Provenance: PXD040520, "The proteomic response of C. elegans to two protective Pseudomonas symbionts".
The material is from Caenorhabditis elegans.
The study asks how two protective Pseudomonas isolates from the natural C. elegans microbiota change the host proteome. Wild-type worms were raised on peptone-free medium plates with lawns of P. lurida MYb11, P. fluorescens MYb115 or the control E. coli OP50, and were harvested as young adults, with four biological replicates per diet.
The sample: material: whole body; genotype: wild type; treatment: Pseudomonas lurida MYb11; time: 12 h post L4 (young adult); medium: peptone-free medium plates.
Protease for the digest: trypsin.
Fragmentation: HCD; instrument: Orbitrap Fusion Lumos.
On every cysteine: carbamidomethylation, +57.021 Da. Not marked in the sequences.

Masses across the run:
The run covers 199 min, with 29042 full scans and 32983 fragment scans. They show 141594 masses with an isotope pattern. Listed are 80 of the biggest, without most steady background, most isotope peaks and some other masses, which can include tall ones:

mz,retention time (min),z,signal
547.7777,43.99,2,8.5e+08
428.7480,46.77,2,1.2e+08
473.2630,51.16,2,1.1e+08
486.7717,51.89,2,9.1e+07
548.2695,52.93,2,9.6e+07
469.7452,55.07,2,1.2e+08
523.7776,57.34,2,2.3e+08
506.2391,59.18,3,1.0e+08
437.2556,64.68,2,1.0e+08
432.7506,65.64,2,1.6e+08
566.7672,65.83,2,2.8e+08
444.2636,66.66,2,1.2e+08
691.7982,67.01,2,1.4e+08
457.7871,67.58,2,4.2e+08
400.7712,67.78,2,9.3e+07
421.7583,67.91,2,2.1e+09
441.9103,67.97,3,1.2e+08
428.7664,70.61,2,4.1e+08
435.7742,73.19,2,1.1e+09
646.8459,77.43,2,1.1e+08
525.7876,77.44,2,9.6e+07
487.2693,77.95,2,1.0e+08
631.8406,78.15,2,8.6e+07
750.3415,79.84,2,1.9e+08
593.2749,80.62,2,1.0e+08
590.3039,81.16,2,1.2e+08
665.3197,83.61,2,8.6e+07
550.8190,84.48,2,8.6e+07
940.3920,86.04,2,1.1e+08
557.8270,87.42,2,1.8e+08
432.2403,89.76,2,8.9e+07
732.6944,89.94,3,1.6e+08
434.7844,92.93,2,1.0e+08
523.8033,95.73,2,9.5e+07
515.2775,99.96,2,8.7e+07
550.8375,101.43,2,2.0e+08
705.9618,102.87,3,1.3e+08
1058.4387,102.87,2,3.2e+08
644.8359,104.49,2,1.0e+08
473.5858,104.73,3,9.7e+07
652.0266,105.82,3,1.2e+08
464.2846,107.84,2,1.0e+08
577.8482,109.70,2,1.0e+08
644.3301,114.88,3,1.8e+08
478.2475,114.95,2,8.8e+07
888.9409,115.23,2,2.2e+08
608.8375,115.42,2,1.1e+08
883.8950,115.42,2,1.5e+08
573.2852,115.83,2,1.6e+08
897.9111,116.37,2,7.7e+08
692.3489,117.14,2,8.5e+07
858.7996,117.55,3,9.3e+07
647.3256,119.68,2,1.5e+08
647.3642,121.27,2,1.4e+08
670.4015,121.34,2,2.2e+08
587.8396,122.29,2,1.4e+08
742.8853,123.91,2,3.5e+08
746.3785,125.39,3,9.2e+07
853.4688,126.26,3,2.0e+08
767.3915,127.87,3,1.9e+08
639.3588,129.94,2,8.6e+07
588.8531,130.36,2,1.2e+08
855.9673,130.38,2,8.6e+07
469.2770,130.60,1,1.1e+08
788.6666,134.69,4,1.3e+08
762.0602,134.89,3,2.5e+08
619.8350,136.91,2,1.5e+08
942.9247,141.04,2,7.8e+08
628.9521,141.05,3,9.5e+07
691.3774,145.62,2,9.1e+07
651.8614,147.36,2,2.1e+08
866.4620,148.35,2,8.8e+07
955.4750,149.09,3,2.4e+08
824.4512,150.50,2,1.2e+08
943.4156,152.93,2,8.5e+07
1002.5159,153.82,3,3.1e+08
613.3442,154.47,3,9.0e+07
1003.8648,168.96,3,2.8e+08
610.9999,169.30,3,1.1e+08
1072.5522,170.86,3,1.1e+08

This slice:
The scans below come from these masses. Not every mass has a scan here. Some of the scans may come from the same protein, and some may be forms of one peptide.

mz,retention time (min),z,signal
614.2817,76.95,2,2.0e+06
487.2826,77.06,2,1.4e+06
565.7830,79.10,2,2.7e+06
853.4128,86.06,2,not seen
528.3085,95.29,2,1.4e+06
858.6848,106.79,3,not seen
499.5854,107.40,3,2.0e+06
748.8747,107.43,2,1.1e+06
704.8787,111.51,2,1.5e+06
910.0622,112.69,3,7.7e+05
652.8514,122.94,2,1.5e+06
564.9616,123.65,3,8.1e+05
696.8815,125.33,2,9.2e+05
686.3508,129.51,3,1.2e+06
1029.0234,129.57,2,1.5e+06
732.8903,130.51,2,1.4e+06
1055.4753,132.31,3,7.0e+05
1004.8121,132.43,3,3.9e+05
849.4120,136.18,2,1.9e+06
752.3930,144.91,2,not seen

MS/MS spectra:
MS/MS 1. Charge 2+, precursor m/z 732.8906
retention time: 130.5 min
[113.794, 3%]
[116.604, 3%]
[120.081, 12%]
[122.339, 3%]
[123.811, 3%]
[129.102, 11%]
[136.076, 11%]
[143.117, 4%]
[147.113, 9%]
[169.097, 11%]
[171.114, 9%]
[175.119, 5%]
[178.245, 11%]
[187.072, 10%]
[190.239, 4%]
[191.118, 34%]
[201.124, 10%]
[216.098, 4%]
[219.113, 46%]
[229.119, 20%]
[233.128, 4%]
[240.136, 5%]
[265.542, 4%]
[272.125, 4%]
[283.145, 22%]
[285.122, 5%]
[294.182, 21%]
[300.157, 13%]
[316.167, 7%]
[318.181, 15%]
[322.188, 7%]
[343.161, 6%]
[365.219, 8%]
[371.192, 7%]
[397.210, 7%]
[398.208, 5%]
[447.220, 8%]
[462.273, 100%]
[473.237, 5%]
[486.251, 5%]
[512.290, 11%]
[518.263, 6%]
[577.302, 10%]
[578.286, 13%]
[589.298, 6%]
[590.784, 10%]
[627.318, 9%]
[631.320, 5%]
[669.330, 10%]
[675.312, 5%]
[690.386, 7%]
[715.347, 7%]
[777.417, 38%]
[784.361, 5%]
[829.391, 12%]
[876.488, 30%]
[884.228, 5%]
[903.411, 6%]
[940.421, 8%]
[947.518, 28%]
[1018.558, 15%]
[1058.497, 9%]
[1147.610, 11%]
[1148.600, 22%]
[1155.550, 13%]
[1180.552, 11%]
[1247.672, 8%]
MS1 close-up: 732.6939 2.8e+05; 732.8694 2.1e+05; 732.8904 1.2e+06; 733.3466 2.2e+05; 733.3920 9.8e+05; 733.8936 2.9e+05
Best candidate: AFVEAAVSLDPAFK (prob. 99%)
From: Asparagine synthetase [glutamine-hydrolyzing] (asns-2, Q21463)
Fragment matches:
mz,ion
120.081,F immonium
129.102,y1-H2O
143.117,internal-AV-CO
147.113,y1
169.097,internal-PA
171.114,internal-AV
191.118,a2
201.124,internal-SL
219.113,b2
229.119,internal-VE
272.125,internal-EAA
294.182,y2
300.157,internal-VEA
316.167,internal-PAF
318.181,b3
365.219,y3
371.192,internal-VEAA
397.210,internal-LDPA
447.220,b4
462.273,y4
518.263,b5
577.302,y5
589.298,b6
690.386,y6
777.417,y7
876.488,y8
947.518,y9
1018.558,y10
1147.610,y11

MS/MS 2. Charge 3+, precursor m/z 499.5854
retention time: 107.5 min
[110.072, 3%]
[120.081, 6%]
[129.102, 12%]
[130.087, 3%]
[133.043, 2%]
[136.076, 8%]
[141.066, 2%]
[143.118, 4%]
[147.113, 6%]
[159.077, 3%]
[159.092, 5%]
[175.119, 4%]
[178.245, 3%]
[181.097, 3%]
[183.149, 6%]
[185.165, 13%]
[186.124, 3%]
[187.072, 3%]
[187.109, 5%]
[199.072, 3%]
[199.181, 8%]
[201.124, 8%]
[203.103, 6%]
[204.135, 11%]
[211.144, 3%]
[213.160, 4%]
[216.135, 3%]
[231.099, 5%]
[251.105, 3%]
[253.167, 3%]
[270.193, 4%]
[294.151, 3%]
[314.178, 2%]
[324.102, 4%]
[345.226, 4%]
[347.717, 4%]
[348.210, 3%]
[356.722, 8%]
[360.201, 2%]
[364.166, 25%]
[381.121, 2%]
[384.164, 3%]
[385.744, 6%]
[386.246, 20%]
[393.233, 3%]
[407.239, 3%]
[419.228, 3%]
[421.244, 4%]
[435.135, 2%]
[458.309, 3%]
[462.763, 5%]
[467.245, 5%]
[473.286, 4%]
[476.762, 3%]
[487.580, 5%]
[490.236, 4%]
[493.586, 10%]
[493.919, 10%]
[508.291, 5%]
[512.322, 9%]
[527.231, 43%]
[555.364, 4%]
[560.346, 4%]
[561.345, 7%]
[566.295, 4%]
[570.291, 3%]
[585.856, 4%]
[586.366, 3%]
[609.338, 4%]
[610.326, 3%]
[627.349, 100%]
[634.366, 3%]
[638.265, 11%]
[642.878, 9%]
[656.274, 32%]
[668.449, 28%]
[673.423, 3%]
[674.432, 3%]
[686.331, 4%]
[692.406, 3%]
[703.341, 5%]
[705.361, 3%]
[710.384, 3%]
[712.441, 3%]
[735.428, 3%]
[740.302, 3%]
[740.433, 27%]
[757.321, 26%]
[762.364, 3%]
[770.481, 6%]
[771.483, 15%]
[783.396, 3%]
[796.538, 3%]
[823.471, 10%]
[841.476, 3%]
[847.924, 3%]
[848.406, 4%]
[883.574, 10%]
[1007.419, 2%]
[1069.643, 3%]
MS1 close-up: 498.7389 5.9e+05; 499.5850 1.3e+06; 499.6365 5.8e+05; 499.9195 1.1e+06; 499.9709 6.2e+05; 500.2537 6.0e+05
Best candidate: LRLEDLTEYCGK (prob. 99%)
From: DUF19 domain-containing protein (CELE_D1086.6, O17729)
Fragment matches:
mz,ion
129.102,y1-H2O
130.087,y1-NH3
133.043,C(cam) immonium
136.076,Y immonium
147.113,y1
186.124,y2-H2O
187.109,y2-NH3
203.103,internal-TE-CO
204.135,y2
231.099,internal-TE
253.167,b2-NH3
270.193,b2
314.178,b5^2+
324.102,internal-YC
364.166,y3
381.121,internal-YCG
421.244,b7^2+
476.762,b8-H2O^2+
493.586,precursor-H2O^3+
493.919,precursor-H2O^3+ M+1
512.322,b4
527.231,y4
609.338,b5-H2O
610.326,b5-NH3
627.349,b5
638.265,y5-H2O
656.274,y5
712.441,a6
740.302,y6-NH3
740.433,b6
757.321,y6
823.471,b7-H2O
841.476,b7
Apparently also in the isolation window: LVNTWSKPIIIGR (3+, m/z 499.64): y1 175.119, b2 213.160, y3 345.226, y4 458.309, y6 668.449, y7 796.538, y8 883.574

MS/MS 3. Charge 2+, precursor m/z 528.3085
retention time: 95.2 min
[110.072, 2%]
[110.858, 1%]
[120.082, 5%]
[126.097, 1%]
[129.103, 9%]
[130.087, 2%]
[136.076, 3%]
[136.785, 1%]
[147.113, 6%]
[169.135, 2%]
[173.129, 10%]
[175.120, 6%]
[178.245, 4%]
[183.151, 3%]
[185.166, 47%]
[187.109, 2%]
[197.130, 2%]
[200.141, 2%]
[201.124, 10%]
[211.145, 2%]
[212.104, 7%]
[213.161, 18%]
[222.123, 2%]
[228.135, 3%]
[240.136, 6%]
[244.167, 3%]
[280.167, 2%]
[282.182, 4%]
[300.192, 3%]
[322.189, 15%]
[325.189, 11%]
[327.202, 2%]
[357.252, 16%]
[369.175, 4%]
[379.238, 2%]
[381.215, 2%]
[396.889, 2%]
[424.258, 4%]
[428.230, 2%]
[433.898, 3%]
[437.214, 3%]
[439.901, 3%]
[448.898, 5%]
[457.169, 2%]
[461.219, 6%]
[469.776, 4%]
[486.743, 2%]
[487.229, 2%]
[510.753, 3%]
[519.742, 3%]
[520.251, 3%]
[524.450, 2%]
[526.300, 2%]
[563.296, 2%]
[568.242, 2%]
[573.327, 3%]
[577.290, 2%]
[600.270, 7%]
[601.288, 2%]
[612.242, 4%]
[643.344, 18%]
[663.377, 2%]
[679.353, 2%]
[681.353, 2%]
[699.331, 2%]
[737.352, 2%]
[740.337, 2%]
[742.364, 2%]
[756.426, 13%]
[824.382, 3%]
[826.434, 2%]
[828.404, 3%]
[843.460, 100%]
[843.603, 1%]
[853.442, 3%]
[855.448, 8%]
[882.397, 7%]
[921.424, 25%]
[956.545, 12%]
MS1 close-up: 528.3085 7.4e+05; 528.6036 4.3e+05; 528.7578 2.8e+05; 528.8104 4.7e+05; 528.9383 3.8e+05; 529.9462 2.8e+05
Best candidate: VLSLDGNPIK (prob. 99%)
From: LRRCT domain-containing protein (lron-7, A0A4V0IJI7)
Fragment matches:
mz,ion
129.103,y1-H2O
130.087,y1-NH3
147.113,y1
173.129,internal-LS-CO
183.151,internal-PI-CO
185.166,a2
201.124,internal-LS
211.145,internal-PI
212.104,internal-NP
213.161,b2
282.182,b3-H2O
300.192,b3
325.189,internal-NPI
357.252,y3
643.344,y6
681.353,b7-H2O
756.426,y7
826.434,y8-NH3
843.460,y8
956.545,y9

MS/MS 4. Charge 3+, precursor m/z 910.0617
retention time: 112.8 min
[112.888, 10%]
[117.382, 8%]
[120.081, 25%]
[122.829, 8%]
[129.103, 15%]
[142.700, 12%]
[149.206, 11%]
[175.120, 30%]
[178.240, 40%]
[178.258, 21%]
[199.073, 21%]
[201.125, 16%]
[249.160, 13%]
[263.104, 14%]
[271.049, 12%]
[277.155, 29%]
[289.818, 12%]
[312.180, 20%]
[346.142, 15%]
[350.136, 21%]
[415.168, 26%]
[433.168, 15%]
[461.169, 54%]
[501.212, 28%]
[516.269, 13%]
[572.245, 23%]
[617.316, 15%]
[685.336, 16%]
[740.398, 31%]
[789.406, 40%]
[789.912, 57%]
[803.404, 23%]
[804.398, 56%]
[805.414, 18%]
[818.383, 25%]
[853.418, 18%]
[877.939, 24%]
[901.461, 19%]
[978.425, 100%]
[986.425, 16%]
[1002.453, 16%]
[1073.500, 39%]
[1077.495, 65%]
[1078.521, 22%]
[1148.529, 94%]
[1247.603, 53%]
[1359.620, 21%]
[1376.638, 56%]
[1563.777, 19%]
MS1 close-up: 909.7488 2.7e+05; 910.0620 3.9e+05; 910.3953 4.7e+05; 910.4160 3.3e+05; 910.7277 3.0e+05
Best candidate: ESFDVGM(ox)NENNVEVAVCNSTGFHR (prob. 90%)
From: Proteasome subunit alpha type-2 (pas-2, Q27488)
Fragment matches:
mz,ion
120.081,F immonium
175.120,y1
199.073,b2-H2O
263.104,internal-FD
312.180,y2
346.142,b3-H2O
350.136,internal-SFD
461.169,b4-H2O
516.269,y4
617.316,y5
818.383,y7
978.425,y8
1077.495,y9
1148.529,y10
1247.603,y11
1359.620,y12-NH3
1376.638,y12

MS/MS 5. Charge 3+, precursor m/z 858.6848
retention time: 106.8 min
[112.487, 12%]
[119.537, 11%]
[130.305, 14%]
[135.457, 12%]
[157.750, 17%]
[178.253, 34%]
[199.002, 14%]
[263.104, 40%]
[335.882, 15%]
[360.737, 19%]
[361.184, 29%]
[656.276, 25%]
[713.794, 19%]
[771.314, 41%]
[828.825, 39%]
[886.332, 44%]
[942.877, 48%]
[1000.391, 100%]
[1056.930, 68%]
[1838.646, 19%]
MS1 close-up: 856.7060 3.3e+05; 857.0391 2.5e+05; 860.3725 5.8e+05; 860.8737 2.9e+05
Best candidate: FDAQIDLDDDDEEERYEDEGR (prob. 99%)
From: Putative rRNA methyltransferase (CELE_H06I04.3, Q9N5N9)
Fragment matches:
mz,ion
263.104,b2
361.184,y3
656.276,y10^2+
713.794,y11^2+
771.314,y12^2+
828.825,y13^2+
886.332,y14^2+
942.877,y15^2+
1000.391,y16^2+
1056.930,y17^2+

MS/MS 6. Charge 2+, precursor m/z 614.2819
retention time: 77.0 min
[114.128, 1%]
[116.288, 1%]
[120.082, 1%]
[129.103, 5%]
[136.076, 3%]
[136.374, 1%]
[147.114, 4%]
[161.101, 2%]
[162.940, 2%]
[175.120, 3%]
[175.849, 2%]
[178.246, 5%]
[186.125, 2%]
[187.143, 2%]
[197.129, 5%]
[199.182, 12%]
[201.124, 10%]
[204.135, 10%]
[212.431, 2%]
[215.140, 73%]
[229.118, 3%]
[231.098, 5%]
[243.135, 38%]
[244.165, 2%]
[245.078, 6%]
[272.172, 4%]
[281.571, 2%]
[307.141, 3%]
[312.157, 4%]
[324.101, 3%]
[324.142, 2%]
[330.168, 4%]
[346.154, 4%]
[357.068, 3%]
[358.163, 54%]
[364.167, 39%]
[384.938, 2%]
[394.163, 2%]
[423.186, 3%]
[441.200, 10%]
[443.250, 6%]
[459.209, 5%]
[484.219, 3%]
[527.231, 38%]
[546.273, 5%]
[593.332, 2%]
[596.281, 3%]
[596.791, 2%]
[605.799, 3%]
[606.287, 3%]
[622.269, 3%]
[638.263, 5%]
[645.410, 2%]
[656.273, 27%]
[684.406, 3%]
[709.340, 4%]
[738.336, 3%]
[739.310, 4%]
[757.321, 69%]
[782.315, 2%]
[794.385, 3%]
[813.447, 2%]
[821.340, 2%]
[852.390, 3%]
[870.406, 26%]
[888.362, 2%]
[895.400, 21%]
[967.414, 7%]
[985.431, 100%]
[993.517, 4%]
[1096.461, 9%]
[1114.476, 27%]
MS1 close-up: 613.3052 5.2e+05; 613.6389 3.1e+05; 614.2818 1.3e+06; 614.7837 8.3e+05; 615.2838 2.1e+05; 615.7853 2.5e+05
Compared with scan 2, the neutral mass is about 269.19 Da lighter. Shared peaks include scan 2's y1, y2, y3, y4, y5 and y6. Shifted by that mass: that scan's b4 to 243.135 (b2 here), b5 to 358.163 (b3 here).
Best candidate: LEDLTEYCGK (prob. 99%)
From: DUF19 domain-containing protein (CELE_D1086.6, O17729)
Fragment matches:
mz,ion
129.103,y1-H2O
136.076,Y immonium
147.114,y1
186.125,y2-H2O
201.124,internal-DL-CO
204.135,y2
215.140,a2
229.118,internal-DL
231.098,internal-TE
243.135,b2
245.078,internal-ED
324.101,internal-YC
330.168,a3
346.154,y3-H2O
358.163,b3
364.167,y3
394.163,internal-TEY
459.209,internal-EDLT
484.219,y8-H2O^2+
527.231,y4
638.263,y5-H2O
656.273,y5
739.310,y6-H2O
757.321,y6
852.390,y7-H2O
870.406,y7
985.431,y8
1096.461,y9-H2O
1114.476,y9

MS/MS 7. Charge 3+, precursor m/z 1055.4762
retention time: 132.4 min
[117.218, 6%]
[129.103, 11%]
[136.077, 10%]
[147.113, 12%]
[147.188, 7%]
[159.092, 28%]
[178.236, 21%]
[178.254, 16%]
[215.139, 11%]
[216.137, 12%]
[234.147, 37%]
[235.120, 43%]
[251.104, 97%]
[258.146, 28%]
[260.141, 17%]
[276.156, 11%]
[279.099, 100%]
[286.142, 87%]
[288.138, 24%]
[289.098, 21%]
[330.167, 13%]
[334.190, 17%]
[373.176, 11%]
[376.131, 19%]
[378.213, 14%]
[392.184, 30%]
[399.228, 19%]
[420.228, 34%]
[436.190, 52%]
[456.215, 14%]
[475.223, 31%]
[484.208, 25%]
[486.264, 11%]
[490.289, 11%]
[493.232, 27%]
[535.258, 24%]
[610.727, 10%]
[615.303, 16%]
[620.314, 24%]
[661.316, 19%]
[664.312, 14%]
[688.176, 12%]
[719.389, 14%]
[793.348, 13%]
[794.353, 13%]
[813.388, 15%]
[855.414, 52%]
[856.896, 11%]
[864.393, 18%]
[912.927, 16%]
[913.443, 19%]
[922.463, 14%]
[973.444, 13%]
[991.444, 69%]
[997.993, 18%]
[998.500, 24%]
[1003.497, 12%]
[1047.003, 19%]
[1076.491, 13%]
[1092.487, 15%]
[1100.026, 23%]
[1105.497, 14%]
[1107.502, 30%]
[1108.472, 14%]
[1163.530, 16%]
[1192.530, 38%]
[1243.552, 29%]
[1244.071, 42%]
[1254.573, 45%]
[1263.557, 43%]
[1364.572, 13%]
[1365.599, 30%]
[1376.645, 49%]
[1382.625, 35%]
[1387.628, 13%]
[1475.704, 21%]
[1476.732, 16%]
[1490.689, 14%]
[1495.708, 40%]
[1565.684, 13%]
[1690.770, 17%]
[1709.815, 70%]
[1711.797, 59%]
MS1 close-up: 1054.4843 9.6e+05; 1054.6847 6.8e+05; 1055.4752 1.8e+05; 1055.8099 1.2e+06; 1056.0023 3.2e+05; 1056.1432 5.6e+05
Best candidate: DYITWCQSACGIPHVLASNPTEEVCEK (prob. 99%)
From: DUF19 domain-containing protein (CELE_D1086.6, O17729)
Fragment matches:
mz,ion
129.103,y1-H2O
136.077,Y immonium
147.113,y1
159.092,W immonium
215.139,internal-IT
235.120,internal-PH
251.104,a2
258.146,y2-H2O
260.141,internal-TW-CO
276.156,y2
279.099,b2
288.138,internal-TW
289.098,internal-CQ
334.190,internal-PHV
376.131,internal-CQS
392.184,b3
436.190,y3
475.223,b4-H2O
493.232,b4
535.258,y4
664.312,y5
793.348,y6
794.353,y6 M+1
855.414,y15^2+
973.444,y8-H2O
991.444,y8
1047.003,y19-H2O^2+
1105.497,y9
1192.530,y10
1243.552,y22^2+
1263.557,y11
1376.645,y12
1475.704,y13
1709.815,y15

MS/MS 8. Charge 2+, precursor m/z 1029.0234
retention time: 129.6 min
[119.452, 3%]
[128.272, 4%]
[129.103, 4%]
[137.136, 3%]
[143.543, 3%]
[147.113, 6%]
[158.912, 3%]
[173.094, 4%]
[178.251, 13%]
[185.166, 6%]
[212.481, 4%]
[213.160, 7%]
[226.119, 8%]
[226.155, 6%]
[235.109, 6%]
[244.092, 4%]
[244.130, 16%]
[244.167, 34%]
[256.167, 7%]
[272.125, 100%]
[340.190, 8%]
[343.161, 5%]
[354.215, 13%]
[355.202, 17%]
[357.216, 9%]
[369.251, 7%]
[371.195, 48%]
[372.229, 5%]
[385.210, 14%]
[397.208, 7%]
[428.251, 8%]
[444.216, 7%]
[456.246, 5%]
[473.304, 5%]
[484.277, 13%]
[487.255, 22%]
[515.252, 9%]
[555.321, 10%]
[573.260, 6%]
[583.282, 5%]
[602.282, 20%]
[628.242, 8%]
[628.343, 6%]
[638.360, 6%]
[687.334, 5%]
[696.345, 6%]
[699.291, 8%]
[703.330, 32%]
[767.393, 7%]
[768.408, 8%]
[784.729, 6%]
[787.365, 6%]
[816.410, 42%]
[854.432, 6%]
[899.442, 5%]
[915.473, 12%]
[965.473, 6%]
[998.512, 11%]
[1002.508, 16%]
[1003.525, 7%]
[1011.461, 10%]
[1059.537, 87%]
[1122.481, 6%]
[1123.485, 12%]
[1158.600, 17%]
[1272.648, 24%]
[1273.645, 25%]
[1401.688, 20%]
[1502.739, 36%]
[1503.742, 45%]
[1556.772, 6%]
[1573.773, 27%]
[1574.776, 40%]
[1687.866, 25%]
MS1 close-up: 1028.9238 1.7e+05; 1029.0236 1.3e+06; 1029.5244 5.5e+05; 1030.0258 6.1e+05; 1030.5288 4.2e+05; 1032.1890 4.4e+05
Best candidate: DGVVLATENVGSVLTDDQPK (prob. 99%)
From: Proteasome subunit alpha type-2 (pas-2, Q27488)
Fragment matches:
mz,ion
129.103,y1-H2O
147.113,y1
173.094,internal-AT
185.166,internal-VL-CO
213.160,internal-VL
226.119,internal-QP
226.155,y2-H2O
244.092,internal-EN
244.130,a3
244.167,y2
256.167,internal-GVV
272.125,b3
343.161,internal-ENV
354.215,y3-H2O
355.202,y3-NH3
357.216,internal-GSVL
369.251,internal-GVVL
371.195,b4
372.229,y3
484.277,b5
487.255,y4
555.321,b6
602.282,y5
638.360,b7-H2O
703.330,y6
767.393,b8-H2O
816.410,y7
899.442,b9
915.473,y8
998.512,b10
1002.508,y9
1059.537,y10
1158.600,y11
1272.648,y12
1273.645,y12 M+1
1401.688,y13
1502.739,y14
1503.742,y14 M+1
1556.772,y15-NH3
1573.773,y15
1574.776,y15 M+1

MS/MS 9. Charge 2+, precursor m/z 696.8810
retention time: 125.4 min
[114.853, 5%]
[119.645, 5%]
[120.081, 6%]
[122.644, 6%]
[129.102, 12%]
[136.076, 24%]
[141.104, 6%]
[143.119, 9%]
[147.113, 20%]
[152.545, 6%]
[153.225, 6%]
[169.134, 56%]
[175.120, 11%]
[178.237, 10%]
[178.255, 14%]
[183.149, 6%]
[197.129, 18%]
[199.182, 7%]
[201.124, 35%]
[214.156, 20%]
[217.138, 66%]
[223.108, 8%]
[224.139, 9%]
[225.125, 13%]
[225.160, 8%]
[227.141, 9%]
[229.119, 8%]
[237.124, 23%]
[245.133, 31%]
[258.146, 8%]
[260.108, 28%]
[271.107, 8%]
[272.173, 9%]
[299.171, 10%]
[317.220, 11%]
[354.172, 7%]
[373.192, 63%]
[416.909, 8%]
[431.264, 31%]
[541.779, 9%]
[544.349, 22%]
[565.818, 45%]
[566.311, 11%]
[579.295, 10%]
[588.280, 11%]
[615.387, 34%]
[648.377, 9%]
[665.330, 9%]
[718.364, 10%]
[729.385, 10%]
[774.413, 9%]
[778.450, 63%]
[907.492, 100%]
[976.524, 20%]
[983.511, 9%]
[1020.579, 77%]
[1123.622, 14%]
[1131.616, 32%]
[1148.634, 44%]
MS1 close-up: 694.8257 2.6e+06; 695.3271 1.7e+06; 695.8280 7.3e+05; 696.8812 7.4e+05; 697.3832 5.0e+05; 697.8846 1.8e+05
Best candidate: LMQIEYALNAVK (prob. 99%)
From: Proteasome subunit alpha type-2 (pas-2, Q27488)
Fragment matches:
mz,ion
129.102,y1-H2O
136.076,Y immonium
147.113,y1
217.138,a2
245.133,b2
260.108,internal-MQ
299.171,internal-ALN
317.220,y3
373.192,b3
431.264,y4
544.349,y5
565.818,y10-H2O^2+
566.311,y10-NH3^2+
615.387,y6
778.450,y7
907.492,y8
1020.579,y9
1131.616,y10-NH3
1148.634,y10

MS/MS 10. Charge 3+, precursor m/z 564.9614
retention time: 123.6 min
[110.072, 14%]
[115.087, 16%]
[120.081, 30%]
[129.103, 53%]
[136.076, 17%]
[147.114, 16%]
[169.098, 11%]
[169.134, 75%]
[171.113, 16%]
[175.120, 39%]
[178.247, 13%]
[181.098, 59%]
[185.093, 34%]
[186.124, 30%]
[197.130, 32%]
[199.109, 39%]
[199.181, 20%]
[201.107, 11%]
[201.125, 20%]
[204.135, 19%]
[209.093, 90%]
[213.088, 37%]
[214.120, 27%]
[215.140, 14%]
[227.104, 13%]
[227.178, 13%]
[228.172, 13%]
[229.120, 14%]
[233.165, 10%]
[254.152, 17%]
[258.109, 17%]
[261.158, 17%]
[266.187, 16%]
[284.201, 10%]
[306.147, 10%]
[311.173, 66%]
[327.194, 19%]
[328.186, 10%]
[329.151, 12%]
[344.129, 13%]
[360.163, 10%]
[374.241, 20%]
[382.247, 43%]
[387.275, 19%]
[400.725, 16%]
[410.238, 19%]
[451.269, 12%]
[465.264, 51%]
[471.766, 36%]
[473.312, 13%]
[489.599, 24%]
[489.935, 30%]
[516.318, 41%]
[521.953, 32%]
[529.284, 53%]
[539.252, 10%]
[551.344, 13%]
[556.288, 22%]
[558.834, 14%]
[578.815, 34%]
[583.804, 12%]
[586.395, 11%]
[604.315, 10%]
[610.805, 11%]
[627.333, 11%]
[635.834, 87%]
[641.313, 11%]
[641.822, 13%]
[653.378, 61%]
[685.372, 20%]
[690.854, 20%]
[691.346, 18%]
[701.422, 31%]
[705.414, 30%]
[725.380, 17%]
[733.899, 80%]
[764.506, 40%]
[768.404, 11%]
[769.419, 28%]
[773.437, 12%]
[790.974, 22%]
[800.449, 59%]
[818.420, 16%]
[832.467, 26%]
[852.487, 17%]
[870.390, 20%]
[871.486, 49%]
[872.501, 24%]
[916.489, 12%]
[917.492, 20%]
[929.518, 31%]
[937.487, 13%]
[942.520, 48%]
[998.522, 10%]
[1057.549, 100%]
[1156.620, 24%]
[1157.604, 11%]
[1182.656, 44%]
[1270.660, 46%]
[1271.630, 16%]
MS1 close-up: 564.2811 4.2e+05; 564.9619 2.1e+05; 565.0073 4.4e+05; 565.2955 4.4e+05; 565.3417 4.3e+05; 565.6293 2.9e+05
Best candidate: EPPVNVDAAFHELVR (prob. 99%)
From: GTP binding protein (ras-2, G5EGA7)
Fragment matches:
mz,ion
110.072,H immonium
120.081,F immonium
175.120,y1
199.109,a2
209.093,b2-H2O
227.104,b2
258.109,internal-DAA
306.147,b3-H2O
311.173,internal-PVN
327.194,y5^2+
329.151,internal-NVD
387.275,y3
400.725,y6^2+
471.766,y8^2+
489.599,y13^3+
489.935,y13^3+ M+1
516.318,y4
521.953,y14^3+
529.284,y9^2+
578.815,y10^2+
635.834,y11^2+
653.378,y5
685.372,y12^2+
725.380,y13-NH3^2+
733.899,y13^2+
800.449,y6
871.486,y7
942.520,y8
1057.549,y9
1156.620,y10
1270.660,y11
Apparently also in the isolation window: IGLVKPGVPMDIVLNK (3+, m/z 565.01): y1 147.114, b2 171.113, y2 261.158, b3 284.201, y3 374.241, y4 473.312, y5 586.395, y6 701.422, b8 764.506, y7 832.467, y8 929.518

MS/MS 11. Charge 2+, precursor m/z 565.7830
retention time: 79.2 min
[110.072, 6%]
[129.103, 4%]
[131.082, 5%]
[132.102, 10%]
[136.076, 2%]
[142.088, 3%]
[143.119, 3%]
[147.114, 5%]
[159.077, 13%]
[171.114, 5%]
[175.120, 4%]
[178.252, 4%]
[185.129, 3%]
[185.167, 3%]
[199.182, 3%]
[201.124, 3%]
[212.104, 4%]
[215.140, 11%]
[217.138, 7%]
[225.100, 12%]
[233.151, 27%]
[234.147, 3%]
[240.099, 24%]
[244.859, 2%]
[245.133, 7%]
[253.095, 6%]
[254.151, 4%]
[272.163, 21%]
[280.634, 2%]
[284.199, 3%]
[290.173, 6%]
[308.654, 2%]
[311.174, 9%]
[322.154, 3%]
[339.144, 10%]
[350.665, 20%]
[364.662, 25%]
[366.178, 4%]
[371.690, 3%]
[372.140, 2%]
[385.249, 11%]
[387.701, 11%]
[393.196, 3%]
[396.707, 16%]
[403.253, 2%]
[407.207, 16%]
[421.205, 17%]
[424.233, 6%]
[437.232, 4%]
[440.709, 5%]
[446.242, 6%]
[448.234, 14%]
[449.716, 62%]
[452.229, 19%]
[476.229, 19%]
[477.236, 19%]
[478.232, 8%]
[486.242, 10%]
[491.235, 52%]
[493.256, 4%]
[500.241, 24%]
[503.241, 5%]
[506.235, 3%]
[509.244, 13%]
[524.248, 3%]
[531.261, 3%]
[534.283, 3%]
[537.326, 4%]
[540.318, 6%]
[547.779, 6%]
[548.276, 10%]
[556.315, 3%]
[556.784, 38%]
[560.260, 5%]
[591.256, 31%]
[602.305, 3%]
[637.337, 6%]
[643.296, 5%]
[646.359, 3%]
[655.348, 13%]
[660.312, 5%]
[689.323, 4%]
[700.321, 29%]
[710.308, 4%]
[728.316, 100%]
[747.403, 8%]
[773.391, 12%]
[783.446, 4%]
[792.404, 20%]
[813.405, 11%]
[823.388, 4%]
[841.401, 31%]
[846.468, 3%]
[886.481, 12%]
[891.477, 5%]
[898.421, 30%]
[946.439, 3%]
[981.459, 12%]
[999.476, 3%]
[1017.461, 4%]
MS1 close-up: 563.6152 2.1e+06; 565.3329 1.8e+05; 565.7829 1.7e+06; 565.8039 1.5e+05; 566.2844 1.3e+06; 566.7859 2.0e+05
Best candidate: (pyro)-QQVHDHLGTL (prob. 99%)
From: Proteasome subunit alpha type-2 (pas-2, Q27488)
Fragment matches:
mz,ion
110.072,H immonium
131.082,internal-GT-CO
132.102,y1
143.119,internal-LG-CO
159.077,internal-GT
171.114,internal-LG
212.104,a2
215.140,y2-H2O
225.100,internal-HD-CO
233.151,y2
240.099,b2
253.095,internal-HD
272.163,y3-H2O
290.173,y3
311.174,a3
364.662,b6^2+
366.178,internal-DHL
385.249,y4-H2O
387.701,y7-H2O^2+
396.707,y7^2+
421.205,b7^2+
437.232,y8-H2O^2+
440.709,b8-H2O^2+
446.242,y8^2+
448.234,a4
449.716,b8^2+
476.229,b4
491.235,b9-H2O^2+
500.241,b9^2+
503.241,internal-HDHL
540.318,y5
556.784,precursor-H2O^2+
591.256,b5
637.337,y6-H2O
655.348,y6
700.321,a6
710.308,b6-H2O
728.316,b6
792.404,y7
813.405,a7
823.388,b7-H2O
841.401,b7
891.477,y8
898.421,b8
981.459,b9-H2O
999.476,b9

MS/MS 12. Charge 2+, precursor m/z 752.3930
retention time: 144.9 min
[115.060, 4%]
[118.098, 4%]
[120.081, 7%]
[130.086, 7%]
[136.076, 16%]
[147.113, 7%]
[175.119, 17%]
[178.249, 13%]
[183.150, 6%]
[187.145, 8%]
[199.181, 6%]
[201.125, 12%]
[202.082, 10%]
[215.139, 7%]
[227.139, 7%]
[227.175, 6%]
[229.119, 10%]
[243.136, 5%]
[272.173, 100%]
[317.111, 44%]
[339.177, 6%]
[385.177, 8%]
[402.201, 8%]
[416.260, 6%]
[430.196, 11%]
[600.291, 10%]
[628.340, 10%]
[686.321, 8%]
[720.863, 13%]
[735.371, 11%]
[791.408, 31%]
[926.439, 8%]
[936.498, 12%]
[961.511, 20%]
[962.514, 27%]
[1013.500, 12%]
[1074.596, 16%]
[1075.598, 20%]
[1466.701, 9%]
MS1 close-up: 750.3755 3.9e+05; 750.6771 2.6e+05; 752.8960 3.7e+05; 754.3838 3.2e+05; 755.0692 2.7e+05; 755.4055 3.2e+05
Best candidate: SNDILGIGFLSDPR (prob. 99%)
From: Regulator of nonsense transcripts 1 (smg-2, O76512)
Fragment matches:
mz,ion
120.081,F immonium
175.119,y1
199.181,internal-IL-CO
201.125,internal-LS
202.082,b2
227.175,internal-IL
229.119,internal-DI
272.173,y2
317.111,b3
402.201,a4
430.196,b4
600.291,b6
791.408,y7
961.511,y9
1074.596,y10
1075.598,y10 M+1

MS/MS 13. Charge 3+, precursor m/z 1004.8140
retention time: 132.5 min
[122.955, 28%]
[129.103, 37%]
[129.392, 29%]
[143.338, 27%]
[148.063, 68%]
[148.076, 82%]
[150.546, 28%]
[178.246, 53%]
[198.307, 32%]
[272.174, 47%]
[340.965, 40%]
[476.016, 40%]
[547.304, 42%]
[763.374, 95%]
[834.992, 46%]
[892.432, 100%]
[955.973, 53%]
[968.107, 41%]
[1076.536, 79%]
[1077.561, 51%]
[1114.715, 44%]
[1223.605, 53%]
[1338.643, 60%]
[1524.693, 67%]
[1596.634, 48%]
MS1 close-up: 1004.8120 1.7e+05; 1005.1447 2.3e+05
Best candidate: KEPEVTYTNLQNAGEDFALETDFQPR (prob. 90%)
From: LRRCT domain-containing protein (lron-7, A0A4V0IJI7)
Fragment matches:
mz,ion
272.174,y2
547.304,y4
763.374,y6
892.432,y7
1076.536,y9
1223.605,y10
1338.643,y11
1524.693,y13

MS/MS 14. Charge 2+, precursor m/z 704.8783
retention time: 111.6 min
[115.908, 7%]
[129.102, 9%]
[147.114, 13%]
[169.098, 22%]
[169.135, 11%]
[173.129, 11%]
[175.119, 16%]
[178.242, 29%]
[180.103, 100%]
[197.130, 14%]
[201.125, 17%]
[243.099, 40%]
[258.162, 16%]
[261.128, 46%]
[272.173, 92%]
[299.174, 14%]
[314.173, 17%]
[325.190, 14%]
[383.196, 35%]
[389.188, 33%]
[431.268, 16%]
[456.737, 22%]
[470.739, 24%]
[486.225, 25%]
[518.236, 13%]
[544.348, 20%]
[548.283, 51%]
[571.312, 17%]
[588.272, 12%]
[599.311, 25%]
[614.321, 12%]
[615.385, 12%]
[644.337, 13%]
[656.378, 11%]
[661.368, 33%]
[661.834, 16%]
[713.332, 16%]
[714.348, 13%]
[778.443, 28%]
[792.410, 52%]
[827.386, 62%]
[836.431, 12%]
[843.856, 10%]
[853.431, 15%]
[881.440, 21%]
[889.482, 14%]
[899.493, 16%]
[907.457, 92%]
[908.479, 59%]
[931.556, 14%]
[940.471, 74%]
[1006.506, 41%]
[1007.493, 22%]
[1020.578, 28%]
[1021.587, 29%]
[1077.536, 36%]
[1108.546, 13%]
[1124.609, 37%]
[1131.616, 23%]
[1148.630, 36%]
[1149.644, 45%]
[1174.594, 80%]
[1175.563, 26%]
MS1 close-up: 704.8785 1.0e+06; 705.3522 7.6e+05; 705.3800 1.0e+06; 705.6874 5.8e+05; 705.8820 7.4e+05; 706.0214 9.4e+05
Relative to scan 9, the neutral mass is about 15.99 Da heavier. Recurring here: scan 9's y1, y4, y5, y6, y7, y9 and y10. Moved by the same mass: scan 9's b2 to 261.128, b3 to 389.188.
Best candidate: LM(ox)QIEYALNAVK (prob. 90%)
From: Proteasome subunit alpha type-2 (pas-2, Q27488)
Fragment matches:
mz,ion
129.102,y1-H2O
147.114,y1
197.130,b2-CH4SO
261.128,b2
325.190,b3-CH4SO
389.188,b3
431.268,y4
544.348,y5
615.385,y6
778.443,y7
889.482,y8-H2O
1020.578,y9
1021.587,y9 M+1
1131.616,y10-NH3
1148.630,y10

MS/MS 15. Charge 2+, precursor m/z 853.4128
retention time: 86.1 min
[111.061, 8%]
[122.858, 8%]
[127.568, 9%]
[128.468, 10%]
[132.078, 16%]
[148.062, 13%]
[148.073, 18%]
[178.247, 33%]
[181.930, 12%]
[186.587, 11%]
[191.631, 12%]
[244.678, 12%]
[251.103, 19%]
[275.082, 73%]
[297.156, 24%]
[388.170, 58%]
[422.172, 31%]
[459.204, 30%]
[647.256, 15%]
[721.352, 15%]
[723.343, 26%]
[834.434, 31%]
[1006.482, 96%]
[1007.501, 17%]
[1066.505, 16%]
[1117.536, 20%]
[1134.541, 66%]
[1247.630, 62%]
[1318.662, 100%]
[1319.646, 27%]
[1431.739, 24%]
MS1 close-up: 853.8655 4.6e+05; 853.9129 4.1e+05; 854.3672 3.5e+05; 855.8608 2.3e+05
Best candidate: NCIALQGDITTNETR (prob. 99%)
From: Putative rRNA methyltransferase (CELE_H06I04.3, Q9N5N9)
Fragment matches:
mz,ion
275.082,b2
388.170,b3
459.204,b4
721.352,y6
834.434,y7
1006.482,y9
1134.541,y10
1247.630,y11
1318.662,y12
1431.739,y13

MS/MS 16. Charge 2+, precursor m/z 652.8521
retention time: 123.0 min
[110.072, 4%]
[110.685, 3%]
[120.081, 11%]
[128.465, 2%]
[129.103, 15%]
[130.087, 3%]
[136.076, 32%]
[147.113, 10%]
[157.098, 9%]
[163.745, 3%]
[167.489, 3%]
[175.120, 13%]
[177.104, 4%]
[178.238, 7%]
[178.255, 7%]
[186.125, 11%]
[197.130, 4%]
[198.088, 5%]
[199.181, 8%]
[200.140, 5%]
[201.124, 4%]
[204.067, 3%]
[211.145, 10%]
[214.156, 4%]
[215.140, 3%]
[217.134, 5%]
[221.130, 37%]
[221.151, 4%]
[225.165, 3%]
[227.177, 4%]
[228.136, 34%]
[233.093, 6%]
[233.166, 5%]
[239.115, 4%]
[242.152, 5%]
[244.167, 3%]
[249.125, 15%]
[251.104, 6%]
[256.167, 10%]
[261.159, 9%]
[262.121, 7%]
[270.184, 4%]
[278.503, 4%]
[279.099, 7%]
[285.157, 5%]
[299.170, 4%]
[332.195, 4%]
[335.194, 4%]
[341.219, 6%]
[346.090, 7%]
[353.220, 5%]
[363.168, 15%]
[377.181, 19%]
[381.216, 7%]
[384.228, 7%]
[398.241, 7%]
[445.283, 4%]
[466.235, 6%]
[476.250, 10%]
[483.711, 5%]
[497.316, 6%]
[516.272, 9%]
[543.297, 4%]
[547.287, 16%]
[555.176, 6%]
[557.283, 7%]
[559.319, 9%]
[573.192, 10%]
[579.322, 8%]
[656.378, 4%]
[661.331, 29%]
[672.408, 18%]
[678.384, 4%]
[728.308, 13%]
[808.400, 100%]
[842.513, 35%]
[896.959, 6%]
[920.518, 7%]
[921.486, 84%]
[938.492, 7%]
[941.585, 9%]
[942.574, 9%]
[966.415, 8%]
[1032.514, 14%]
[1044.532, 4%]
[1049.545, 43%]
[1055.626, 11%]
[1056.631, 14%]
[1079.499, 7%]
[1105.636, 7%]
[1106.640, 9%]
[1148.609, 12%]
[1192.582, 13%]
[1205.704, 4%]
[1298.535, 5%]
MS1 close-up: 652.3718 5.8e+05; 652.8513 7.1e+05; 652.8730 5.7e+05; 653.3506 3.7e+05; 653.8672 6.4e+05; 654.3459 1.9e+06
Best candidate: GVVQLFNAVSDR (prob. 99%)
From: RRP15-like protein (F53E10.6, P91318)
Fragment matches:
mz,ion
120.081,F immonium
129.103,a2
157.098,b2
175.120,y1
256.167,b3
285.157,internal-NAV
341.219,internal-VQL
377.181,y3
384.228,b4
476.250,y4
497.316,b5
516.272,y9-H2O^2+
547.287,y5
661.331,y6
808.400,y7
921.486,y8
1032.514,y9-NH3
1049.545,y9
1148.609,y10

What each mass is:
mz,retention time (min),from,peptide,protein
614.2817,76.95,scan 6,LEDLTEYCGK,DUF19 domain-containing protein (O17729)
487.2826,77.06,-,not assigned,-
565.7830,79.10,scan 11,(pyro)-QQVHDHLGTL,pas-2
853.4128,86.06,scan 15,NCIALQGDITTNETR,Putative rRNA methyltransferase (Q9N5N9)
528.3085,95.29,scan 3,VLSLDGNPIK,lron-7
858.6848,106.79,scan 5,FDAQIDLDDDDEEERYEDEGR,Putative rRNA methyltransferase (Q9N5N9)
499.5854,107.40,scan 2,LRLEDLTEYCGK,DUF19 domain-containing protein (O17729)
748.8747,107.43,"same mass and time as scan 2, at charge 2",LRLEDLTEYCGK,DUF19 domain-containing protein (O17729)
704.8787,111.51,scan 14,LM(ox)QIEYALNAVK,pas-2
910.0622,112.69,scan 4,ESFDVGM(ox)NENNVEVAVCNSTGFHR,pas-2
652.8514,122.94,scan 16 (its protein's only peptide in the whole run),GVVQLFNAVSDR,F53E10.6 (rests on one peptide)
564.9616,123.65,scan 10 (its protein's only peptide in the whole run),EPPVNVDAAFHELVR,ras-2 (rests on one peptide)
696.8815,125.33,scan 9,LMQIEYALNAVK,pas-2
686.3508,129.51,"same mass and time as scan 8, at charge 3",DGVVLATENVGSVLTDDQPK,pas-2
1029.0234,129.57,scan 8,DGVVLATENVGSVLTDDQPK,pas-2
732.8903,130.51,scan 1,AFVEAAVSLDPAFK,asns-2
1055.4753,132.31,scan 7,DYITWCQSACGIPHVLASNPTEEVCEK,DUF19 domain-containing protein (O17729)
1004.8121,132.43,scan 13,KEPEVTYTNLQNAGEDFALETDFQPR,lron-7
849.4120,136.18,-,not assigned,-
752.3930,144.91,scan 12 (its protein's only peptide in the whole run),SNDILGIGFLSDPR,smg-2 (rests on one peptide)

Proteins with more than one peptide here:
- Scans 2, 6 and 7: 3 peptides of DUF19 domain-containing protein (CELE_D1086.6, O17729). These scans cover residues 81-107 and 257-268 of its 291 residues.
- Scans 3 and 13: 2 peptides of LRRCT domain-containing protein (lron-7, A0A4V0IJI7). These scans cover residues 328-337 and 604-629 of its 633 residues.
- Scans 4, 8, 9, 11 and 14: 4 peptides of Proteasome subunit alpha type-2 (pas-2, Q27488). These scans cover residues 18-29, 41-60, 195-218 and 222-231 of its 231 residues.
- Scans 5 and 15: 2 peptides of Putative rRNA methyltransferase (CELE_H06I04.3, Q9N5N9). These scans cover residues 85-99 and 584-604 of its 833 residues.